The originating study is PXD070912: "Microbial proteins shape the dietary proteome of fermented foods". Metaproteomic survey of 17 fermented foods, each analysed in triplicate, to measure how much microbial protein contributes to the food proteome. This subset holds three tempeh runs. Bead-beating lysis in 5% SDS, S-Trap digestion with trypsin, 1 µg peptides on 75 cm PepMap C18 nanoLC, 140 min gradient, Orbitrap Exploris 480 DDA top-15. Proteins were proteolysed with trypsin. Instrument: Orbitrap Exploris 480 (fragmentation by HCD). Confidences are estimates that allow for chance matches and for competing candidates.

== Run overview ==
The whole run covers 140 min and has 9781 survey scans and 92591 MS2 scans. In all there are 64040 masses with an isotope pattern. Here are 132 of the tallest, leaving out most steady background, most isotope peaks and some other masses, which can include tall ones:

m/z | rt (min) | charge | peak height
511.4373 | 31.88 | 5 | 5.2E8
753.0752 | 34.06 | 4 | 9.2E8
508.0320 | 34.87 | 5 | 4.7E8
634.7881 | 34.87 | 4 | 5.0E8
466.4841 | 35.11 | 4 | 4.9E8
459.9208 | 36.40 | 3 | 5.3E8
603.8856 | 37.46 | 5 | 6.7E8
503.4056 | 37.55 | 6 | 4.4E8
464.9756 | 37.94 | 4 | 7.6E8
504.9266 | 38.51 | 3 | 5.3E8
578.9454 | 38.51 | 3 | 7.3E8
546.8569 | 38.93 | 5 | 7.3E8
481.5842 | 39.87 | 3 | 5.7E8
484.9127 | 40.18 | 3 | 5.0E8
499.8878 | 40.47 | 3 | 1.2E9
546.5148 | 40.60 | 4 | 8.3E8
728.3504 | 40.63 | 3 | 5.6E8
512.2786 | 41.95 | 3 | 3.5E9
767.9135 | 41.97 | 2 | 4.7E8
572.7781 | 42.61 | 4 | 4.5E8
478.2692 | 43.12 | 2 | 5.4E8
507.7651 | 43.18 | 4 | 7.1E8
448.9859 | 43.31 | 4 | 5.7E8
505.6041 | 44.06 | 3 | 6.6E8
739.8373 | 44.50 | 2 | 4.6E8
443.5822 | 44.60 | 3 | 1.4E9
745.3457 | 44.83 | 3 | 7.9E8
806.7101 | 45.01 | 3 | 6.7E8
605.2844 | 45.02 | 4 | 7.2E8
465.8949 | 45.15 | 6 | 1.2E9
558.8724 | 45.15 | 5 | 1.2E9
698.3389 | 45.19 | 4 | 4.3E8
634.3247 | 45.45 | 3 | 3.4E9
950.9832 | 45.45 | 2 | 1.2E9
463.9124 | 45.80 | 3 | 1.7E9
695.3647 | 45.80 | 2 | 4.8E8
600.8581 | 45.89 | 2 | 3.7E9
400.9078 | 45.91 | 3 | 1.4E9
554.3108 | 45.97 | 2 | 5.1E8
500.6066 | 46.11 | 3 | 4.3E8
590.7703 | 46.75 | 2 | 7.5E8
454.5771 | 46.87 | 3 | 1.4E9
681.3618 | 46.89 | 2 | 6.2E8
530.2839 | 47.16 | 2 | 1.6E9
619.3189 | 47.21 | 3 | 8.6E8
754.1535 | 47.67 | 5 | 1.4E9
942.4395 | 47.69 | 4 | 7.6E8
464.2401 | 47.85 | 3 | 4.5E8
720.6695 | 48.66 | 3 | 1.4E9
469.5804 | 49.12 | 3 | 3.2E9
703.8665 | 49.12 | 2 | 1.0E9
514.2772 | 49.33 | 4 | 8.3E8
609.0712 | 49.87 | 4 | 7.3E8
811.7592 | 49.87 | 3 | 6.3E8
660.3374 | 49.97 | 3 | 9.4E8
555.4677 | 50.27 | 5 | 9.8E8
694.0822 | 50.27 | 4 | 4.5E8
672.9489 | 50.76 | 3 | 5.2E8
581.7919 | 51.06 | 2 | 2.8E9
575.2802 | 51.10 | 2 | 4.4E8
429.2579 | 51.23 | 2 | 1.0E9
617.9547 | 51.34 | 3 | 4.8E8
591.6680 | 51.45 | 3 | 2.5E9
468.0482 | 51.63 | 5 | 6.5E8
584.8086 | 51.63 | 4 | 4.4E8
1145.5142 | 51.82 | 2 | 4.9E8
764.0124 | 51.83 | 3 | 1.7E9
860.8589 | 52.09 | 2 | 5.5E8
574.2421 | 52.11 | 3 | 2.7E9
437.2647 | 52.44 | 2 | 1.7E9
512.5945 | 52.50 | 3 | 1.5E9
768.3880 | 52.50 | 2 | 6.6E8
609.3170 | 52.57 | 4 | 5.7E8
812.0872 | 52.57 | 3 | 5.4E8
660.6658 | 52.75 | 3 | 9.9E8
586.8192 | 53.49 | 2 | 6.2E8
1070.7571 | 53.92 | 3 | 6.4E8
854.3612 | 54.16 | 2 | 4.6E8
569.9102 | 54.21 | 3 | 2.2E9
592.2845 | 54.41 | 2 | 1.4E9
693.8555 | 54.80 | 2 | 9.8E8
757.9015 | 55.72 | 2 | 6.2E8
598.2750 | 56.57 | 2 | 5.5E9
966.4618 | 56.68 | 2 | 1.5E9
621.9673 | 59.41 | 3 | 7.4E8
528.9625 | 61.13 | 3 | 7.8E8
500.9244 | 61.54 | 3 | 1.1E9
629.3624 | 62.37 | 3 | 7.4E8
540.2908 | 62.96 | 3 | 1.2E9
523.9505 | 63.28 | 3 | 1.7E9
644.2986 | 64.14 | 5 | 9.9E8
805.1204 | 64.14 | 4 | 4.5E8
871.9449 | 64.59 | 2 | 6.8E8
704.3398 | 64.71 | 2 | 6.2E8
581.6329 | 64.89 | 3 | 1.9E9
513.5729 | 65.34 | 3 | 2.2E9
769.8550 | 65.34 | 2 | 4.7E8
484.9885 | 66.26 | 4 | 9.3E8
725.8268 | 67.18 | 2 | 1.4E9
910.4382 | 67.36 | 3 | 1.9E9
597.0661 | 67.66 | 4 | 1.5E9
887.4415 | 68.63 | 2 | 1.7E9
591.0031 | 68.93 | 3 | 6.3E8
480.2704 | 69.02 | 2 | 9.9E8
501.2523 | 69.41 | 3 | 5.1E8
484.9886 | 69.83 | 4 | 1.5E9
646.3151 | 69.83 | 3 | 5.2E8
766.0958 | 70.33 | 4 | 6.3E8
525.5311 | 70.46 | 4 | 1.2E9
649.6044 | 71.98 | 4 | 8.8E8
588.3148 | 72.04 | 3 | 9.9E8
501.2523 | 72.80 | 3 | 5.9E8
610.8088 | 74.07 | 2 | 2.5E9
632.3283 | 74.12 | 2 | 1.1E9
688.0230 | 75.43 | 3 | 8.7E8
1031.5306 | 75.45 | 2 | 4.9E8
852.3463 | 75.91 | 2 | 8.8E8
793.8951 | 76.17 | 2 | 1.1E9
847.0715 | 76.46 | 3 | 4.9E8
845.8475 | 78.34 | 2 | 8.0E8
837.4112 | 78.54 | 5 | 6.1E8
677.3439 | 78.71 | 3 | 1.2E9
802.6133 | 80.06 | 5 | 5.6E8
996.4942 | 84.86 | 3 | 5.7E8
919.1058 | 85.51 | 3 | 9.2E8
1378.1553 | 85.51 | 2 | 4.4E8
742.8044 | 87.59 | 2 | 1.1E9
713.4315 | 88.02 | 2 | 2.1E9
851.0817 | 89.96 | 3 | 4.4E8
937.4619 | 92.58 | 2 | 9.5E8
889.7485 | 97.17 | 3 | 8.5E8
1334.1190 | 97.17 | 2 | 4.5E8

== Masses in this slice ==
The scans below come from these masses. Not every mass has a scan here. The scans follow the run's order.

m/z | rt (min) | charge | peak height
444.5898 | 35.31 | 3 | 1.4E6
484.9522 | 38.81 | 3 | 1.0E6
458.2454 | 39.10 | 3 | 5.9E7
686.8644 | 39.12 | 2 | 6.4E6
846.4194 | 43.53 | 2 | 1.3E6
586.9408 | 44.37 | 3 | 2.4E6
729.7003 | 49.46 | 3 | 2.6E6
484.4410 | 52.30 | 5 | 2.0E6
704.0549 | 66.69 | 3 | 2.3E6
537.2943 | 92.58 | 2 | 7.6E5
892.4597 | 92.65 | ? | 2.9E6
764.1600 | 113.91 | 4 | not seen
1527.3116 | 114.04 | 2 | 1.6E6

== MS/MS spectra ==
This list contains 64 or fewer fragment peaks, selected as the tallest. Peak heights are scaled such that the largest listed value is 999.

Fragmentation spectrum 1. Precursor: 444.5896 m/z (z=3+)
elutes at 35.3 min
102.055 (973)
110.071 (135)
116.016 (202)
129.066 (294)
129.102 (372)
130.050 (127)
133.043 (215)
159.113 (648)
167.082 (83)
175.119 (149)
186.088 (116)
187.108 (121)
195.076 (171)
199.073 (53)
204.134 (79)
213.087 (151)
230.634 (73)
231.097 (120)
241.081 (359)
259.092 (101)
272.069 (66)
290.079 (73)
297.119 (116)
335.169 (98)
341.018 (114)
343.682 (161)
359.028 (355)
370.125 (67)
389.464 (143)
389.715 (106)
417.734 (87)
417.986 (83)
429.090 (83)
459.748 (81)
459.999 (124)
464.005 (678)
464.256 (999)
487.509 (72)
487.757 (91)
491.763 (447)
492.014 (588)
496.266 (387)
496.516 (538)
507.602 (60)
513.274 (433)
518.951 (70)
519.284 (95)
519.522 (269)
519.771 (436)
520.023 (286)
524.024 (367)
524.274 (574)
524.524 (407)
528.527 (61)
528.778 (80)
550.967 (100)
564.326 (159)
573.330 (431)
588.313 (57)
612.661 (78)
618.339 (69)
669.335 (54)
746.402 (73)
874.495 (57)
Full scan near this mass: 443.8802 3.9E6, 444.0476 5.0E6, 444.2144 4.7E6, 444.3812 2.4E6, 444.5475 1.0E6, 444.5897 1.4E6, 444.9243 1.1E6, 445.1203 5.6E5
Call: SVGTLKEGDLKGK (0.90)
Explained peaks: 102.055 imm E, 129.102 y1-H2O+, 159.113 a2+, 187.108 b2+, 204.134 y2+, 491.763 b10-H2O++, 564.326 y11-H2O++, 573.330 y11++, 746.402 y7+, 874.495 y8+

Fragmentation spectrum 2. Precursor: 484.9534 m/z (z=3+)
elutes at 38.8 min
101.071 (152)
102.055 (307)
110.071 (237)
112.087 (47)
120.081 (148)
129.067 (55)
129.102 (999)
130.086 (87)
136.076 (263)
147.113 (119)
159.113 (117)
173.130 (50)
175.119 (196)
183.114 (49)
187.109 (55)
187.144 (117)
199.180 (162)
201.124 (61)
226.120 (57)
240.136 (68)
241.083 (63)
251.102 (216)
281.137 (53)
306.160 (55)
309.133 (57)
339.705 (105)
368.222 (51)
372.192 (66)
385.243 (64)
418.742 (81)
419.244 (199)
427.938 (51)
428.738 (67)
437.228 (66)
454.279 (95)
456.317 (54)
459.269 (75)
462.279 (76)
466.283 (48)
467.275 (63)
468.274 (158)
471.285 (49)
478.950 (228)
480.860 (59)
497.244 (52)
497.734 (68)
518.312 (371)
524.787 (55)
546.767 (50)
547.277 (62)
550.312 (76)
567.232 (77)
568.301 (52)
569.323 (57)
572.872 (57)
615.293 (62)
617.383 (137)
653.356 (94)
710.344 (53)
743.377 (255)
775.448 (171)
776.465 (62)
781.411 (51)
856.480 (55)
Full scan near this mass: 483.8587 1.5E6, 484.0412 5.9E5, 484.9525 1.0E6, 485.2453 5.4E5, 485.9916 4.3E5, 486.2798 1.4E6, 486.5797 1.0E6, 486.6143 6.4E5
Call: GGGHKIKGTVVLMR (0.99)
Explained peaks: 110.071 imm H, 112.087 imm R-NH3, 175.119 y1+, 281.137 a4+, 306.160 y2+, 309.133 b4+, 339.705 b7++, 368.222 b8++, 418.742 b9++, 419.244 y3+, 437.228 b5+, 459.269 b10-H2O++, 468.274 b10++, 478.950 precursor-H2O+++, 518.312 y4+, 550.312 b6+, 572.872 y10++, 617.383 y5+, 775.448 y7+

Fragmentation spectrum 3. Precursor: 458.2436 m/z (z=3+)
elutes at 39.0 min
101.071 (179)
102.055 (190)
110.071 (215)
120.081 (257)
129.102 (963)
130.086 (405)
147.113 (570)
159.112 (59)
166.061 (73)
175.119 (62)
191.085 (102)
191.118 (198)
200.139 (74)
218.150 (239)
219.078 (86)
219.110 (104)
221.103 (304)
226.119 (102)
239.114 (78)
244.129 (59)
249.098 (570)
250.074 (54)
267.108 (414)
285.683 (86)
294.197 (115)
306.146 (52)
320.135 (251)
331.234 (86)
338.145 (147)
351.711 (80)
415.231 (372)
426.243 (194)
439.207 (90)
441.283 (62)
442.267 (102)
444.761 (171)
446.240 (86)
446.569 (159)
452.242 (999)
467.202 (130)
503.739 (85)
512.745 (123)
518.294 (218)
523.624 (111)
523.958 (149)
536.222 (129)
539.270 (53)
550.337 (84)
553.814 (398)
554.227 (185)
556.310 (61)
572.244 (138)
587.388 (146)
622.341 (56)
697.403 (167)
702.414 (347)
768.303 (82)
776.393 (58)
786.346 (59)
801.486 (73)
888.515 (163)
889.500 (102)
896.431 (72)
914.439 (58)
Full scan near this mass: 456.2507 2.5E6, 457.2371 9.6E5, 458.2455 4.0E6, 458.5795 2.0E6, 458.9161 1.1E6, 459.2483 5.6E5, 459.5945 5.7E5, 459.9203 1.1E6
Call: EHAFSVDKQIAK (0.99)
Explained peaks: 101.071 imm Q, 102.055 a1+, 110.071 imm H, 120.081 imm F, 129.102 y1-H2O+, 130.086 y1-NH3+, 147.113 y1+, 191.118 int(AF-CO), 200.139 y2-H2O+, 218.150 y2+, 219.110 int(AF), 239.114 a2+, 244.129 int(DK), 249.098 b2-H2O+, 267.108 b2+, 285.683 y5-NH3++, 294.197 y5++, 306.146 int(AFS), 320.135 b3-H2O+, 331.234 y3+, 338.145 b3+, 351.711 y6++, 415.231 y11+++, 441.283 y4-H2O+, 442.267 y4-NH3+, 444.761 y8++, 452.242 precursor-H2O+++, 467.202 b4-H2O+, 512.745 b9-H2O++, 518.294 y9++, 553.814 y10++, 572.244 b5+, 587.388 y5+, 622.341 y11++, 702.414 y6+, 786.346 b7+, 801.486 y7+, 888.515 y8+, 896.431 b8-H2O+, 914.439 b8+

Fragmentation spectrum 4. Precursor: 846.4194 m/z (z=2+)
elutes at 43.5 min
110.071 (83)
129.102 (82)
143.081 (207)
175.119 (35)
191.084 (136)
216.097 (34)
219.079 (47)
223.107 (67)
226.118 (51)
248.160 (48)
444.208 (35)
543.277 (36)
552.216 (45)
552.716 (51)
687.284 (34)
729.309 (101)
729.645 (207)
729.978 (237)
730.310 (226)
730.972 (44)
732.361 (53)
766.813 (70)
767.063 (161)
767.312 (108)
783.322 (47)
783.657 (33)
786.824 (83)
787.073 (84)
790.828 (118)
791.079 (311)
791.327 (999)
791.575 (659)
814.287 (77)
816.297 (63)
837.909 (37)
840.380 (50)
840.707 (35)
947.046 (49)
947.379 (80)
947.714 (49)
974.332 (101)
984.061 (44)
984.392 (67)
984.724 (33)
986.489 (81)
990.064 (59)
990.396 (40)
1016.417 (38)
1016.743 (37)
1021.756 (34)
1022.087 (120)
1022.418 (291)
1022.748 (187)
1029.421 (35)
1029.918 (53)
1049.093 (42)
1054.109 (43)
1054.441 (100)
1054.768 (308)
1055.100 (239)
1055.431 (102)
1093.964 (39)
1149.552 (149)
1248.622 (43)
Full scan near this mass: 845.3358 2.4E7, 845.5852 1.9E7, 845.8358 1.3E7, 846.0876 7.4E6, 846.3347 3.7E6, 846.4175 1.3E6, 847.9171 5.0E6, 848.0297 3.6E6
Call: LDSQVYGDHTSQITK (0.90)
Explained peaks: 110.071 imm H, 129.102 y1-H2O+, 248.160 y2+, 444.208 b4+, 543.277 b5+, 732.361 y13++, 986.489 y9+, 1149.552 y10+, 1248.622 y11+

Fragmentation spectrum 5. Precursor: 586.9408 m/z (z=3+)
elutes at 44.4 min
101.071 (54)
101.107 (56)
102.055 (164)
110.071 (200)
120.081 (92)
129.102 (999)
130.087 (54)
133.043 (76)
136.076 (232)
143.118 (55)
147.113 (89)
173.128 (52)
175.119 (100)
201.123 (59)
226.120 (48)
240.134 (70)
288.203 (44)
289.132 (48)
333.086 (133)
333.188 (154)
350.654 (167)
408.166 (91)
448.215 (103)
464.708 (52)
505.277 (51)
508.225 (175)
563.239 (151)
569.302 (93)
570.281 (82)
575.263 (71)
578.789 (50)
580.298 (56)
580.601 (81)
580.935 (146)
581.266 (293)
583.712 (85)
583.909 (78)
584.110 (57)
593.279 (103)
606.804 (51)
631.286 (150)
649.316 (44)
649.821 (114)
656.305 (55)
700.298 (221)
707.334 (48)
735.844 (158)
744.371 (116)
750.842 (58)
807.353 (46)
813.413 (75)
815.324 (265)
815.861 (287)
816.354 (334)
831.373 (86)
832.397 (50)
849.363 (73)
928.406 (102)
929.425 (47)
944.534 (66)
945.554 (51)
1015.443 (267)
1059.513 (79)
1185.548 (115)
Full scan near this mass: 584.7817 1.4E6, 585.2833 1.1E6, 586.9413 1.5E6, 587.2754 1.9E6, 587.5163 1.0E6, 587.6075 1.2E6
Call: KC[Carbamidomethyl]GDIGISIDHDDGTR (0.99)
Explained peaks: 101.107 a1+, 110.071 imm H, 133.043 imm C(cam), 173.128 int(IS-CO), 175.119 y1+, 201.123 int(IS), 289.132 b2+, 333.086 int(C[Carbamidomethyl]GD), 333.188 y3+, 350.654 y6++, 408.166 y7++, 448.215 y4+, 464.708 y8++, 508.225 y9++, 563.239 y5+, 580.935 precursor-H2O+++, 581.266 precursor-NH3+++, 593.279 y11++, 631.286 b6+, 649.821 y12++, 656.305 b12++, 700.298 y6+, 707.334 y13++, 735.844 y14++, 744.371 b7+, 807.353 y15-NH3++, 815.324 y7+, 815.861 y15++, 928.406 y8+, 1015.443 y9+, 1059.513 b10+, 1185.548 y11+

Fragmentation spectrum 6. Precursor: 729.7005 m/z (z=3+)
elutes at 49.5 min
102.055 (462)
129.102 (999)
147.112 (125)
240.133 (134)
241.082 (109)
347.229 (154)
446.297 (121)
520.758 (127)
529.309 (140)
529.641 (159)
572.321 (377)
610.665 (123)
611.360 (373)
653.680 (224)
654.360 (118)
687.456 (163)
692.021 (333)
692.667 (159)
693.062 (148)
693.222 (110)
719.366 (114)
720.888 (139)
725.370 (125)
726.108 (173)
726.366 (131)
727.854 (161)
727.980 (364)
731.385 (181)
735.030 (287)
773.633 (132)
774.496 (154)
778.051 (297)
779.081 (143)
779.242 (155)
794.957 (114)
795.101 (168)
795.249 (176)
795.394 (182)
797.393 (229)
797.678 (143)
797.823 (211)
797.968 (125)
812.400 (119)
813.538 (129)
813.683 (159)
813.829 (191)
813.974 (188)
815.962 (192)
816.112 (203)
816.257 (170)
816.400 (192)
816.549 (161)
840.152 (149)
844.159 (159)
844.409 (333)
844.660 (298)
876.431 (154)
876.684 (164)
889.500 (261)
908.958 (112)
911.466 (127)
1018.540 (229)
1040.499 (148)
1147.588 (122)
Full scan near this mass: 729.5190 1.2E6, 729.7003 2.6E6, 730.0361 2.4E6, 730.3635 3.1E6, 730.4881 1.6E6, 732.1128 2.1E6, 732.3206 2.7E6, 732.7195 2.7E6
Call: VRNLQGENEEEDSGAIVTVK (0.90)
Explained peaks: 102.055 imm E, 129.102 y1-H2O+, 147.112 y1+, 347.229 y3+, 446.297 y4+, 520.758 b9++, 611.360 b5+, 889.500 y9+, 911.466 b8+, 1018.540 y10+, 1147.588 y11+

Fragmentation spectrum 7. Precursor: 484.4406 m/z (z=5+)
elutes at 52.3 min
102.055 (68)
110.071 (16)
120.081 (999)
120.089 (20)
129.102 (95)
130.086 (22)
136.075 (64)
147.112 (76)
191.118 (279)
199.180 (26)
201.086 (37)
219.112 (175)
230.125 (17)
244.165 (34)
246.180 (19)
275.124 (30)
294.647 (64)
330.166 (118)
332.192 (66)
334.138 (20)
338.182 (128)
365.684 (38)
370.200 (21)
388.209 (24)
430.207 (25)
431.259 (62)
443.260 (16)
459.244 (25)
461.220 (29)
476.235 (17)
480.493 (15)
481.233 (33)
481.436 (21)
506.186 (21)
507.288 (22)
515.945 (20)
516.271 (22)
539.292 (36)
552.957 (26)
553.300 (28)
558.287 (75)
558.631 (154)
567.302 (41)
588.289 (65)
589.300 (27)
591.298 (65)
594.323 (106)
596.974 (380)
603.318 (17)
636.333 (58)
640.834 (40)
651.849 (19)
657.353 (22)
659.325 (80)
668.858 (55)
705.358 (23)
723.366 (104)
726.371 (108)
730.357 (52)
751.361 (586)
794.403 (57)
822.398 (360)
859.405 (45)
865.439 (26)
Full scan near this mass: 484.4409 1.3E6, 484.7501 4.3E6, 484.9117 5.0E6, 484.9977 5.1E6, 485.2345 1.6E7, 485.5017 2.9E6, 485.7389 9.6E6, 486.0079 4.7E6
Call: KTDESEHFVWKDDIKVPC[Carbamidomethyl]GK (0.60)
Explained peaks: 102.055 imm E, 110.071 imm H, 120.081 imm F, 129.102 y1-H2O+, 130.086 y1-NH3+, 147.112 y1+, 430.207 int(WKD), 461.220 y4+, 516.271 y9++, 730.357 y18+++
Looks chimeric with: HHLAEAAEYVGQK, 3+, precursor 484.91. Ions: 275.124 b2+, 332.192 y3+, 388.209 b3+, 431.259 y4+, 459.244 b4+, 588.289 b5+, 594.323 y5+, 659.325 b6+, 723.366 y6+, 794.403 y7+, 859.405 b8+, 865.439 y8+

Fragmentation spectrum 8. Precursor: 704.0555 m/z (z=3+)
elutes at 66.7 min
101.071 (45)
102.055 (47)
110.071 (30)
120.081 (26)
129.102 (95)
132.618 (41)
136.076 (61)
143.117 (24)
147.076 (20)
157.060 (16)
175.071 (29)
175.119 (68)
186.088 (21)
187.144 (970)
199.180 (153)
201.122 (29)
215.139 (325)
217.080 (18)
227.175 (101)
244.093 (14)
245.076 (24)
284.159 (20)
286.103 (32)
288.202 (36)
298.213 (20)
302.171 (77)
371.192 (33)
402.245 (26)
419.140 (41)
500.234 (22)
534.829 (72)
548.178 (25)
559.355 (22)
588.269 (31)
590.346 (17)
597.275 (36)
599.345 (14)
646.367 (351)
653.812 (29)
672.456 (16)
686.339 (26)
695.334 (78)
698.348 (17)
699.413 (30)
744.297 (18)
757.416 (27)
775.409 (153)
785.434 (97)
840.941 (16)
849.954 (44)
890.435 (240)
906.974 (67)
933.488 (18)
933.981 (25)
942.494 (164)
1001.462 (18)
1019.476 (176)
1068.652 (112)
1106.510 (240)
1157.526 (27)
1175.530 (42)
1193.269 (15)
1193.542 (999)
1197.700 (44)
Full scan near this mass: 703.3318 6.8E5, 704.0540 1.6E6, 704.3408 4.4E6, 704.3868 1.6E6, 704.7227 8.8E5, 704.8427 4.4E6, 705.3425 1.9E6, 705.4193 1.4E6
Call: LLANEGDTVEPGNKIAIISR (0.90)
Explained peaks: 102.055 imm E, 175.119 y1+, 199.180 a2+, 227.175 b2+, 298.213 b3+, 534.829 y10++, 559.355 y5+, 590.346 y11-H2O++, 599.345 y11++, 695.334 b7-H2O+, 699.413 y13++, 785.434 y15++, 840.941 y16-H2O++, 849.954 y16++, 906.974 y17++, 933.488 y18-H2O++, 933.981 y18-NH3++, 942.494 y18++, 1068.652 y10+, 1197.700 y11+
Looks chimeric with: TISSEDEPFNLR, 2+, precursor 704.34. Ions: 215.139 b2+, 288.202 y2+, 302.171 b3+, 402.245 y3+, 646.367 y5+, 775.409 y6+, 890.435 y7+, 1019.476 y8+, 1106.510 y9+, 1193.542 y10+

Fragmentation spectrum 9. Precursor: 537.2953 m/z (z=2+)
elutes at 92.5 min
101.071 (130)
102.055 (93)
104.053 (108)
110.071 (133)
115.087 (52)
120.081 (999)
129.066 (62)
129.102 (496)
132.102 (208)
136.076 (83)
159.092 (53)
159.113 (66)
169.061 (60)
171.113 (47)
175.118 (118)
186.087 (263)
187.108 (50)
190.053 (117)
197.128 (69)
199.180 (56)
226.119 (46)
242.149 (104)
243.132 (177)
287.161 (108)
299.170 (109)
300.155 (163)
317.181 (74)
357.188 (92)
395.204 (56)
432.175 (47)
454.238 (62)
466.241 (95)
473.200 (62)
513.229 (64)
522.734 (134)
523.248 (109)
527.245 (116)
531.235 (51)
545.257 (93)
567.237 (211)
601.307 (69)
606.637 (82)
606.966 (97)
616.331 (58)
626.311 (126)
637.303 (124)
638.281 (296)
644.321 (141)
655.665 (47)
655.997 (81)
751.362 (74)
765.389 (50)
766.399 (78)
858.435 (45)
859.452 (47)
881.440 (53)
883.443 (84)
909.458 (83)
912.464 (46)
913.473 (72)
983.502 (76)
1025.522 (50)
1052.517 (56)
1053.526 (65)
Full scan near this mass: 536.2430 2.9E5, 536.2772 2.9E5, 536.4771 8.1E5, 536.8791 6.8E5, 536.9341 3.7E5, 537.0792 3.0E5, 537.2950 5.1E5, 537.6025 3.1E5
Call: VSGADTILGQI (0.99)
Explained peaks: 101.071 imm Q, 132.102 y1+, 159.113 a2+, 187.108 b2+, 226.119 b3-H2O+, 242.149 y2-H2O+, 243.132 y2-NH3+, 299.170 y3-H2O+, 300.155 y3-NH3+, 317.181 y3+, 513.229 b6-H2O+, 531.235 b6+, 616.331 a7+, 626.311 b7-H2O+, 644.321 b7+
Looks chimeric with: NKNPFLFGSNRFETLFKNQYGR, 5+, precursor 536.28. Ions: 175.118 y1+, 357.188 b3+, 395.204 y3+, 454.238 b4+, 601.307 b5+, 637.303 y5+, 912.464 y7+

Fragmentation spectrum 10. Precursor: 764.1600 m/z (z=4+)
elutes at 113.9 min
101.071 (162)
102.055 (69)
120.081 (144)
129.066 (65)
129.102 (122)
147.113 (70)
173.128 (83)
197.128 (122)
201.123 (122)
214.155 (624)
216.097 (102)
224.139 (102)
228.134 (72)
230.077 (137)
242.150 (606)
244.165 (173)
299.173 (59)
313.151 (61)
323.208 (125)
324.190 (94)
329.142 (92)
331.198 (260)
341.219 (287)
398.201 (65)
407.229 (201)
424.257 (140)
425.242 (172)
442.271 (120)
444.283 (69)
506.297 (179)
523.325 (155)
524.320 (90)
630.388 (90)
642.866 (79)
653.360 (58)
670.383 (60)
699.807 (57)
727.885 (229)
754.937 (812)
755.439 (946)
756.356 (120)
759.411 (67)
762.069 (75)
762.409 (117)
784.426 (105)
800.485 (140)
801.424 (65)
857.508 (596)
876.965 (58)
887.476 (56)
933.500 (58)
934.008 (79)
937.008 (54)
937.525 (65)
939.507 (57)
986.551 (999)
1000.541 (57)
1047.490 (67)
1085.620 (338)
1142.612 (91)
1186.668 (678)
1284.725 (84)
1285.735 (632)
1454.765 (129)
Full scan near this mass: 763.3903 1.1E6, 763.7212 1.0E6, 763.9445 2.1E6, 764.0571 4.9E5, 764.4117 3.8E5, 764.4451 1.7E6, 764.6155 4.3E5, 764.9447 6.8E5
Call: DNVISQIPSQVQELAFPGSAKDIENLIK (0.90)
Explained peaks: 101.071 imm Q, 102.055 imm E, 120.081 imm F, 129.102 y1-H2O+, 147.113 y1+, 230.077 b2+, 244.165 y4++, 329.142 b3+, 642.866 y12++, 762.069 y21+++, 762.409 y21+++ M+1, 937.008 y17++, 986.551 y18++, 1142.612 y21++, 1284.725 y12+
Looks chimeric with: QIVTVEGGLSVISPK, 2+, precursor 763.94. Ions: 242.150 b2+, 331.198 y3+, 341.219 b3+, 444.283 y4+, 800.485 y8+, 857.508 y9+, 1085.620 y11+, 1186.668 y12+, 1285.735 y13+

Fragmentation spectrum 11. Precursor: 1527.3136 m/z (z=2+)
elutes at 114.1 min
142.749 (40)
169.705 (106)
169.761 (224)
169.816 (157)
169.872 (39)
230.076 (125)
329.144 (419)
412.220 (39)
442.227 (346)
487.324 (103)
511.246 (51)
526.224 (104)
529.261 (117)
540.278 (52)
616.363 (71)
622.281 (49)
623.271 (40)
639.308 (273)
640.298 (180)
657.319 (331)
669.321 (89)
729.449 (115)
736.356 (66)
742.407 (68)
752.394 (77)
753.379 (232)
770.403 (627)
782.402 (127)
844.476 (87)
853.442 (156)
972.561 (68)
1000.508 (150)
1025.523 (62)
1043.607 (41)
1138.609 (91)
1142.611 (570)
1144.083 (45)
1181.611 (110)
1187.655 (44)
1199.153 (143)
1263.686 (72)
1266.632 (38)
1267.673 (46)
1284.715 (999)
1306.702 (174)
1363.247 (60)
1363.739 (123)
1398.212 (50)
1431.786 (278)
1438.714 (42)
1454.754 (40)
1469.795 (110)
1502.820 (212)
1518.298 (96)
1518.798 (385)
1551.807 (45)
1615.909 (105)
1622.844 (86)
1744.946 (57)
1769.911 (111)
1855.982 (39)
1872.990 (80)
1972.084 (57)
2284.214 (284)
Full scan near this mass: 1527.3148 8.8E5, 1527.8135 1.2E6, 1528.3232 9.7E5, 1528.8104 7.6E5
The same neutral mass as scan 10, in a different charge state and at about the same time. The peaks in common include that scan's b2+, b3+, y12+ and y21++.
Call: DNVISQIPSQVQELAFPGSAKDIENLIK (0.99)
Explained peaks: 230.076 b2+, 329.144 b3+, 412.220 int(PSQV), 442.227 b4+, 487.324 y4+, 511.246 b5-H2O+, 529.261 b5+, 540.278 int(PSQVQ), 616.363 y5+, 639.308 b6-H2O+, 640.298 b6-NH3+, 657.319 b6+, 669.321 int(PSQVQE), 729.449 y6+, 742.407 a7+, 752.394 b7-H2O+, 753.379 b7-NH3+, 770.403 b7+, 844.476 y7+, 972.561 y8+, 1043.607 y9+, 1142.611 y21++, 1181.611 b11+, 1187.655 y11+, 1199.153 y22++, 1267.673 y12-NH3+, 1284.715 y12+, 1306.702 y24++, 1363.247 y25++, 1363.739 y25++ M+1, 1431.786 y13+, 1438.714 b13+, 1469.795 y27++, 1502.820 y14+, 1518.298 precursor-H2O++, 1518.798 precursor-NH3++, 1551.807 b14+, 1615.909 y15+, 1622.844 b15+, 1744.946 y16+, 1769.911 b16+, 1855.982 y17-NH3+, 1872.990 y17+, 1972.084 y18+, 2284.214 y21+

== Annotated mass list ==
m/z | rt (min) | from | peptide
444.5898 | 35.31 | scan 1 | SVGTLKEGDLKGK
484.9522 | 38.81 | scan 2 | GGGHKIKGTVVLMR
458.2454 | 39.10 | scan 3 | EHAFSVDKQIAK
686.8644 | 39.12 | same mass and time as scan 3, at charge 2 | EHAFSVDKQIAK
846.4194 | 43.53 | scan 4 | LDSQVYGDHTSQITK
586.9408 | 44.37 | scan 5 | KC[Carbamidomethyl]GDIGISIDHDDGTR
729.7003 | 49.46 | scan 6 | VRNLQGENEEEDSGAIVTVK
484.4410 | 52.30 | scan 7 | KTDESEHFVWKDDIKVPC[Carbamidomethyl]GK (uncertain)
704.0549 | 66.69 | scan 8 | LLANEGDTVEPGNKIAIISR
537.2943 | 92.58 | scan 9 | VSGADTILGQI
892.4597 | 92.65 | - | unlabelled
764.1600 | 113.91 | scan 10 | DNVISQIPSQVQELAFPGSAKDIENLIK
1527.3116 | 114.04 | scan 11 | DNVISQIPSQVQELAFPGSAKDIENLIK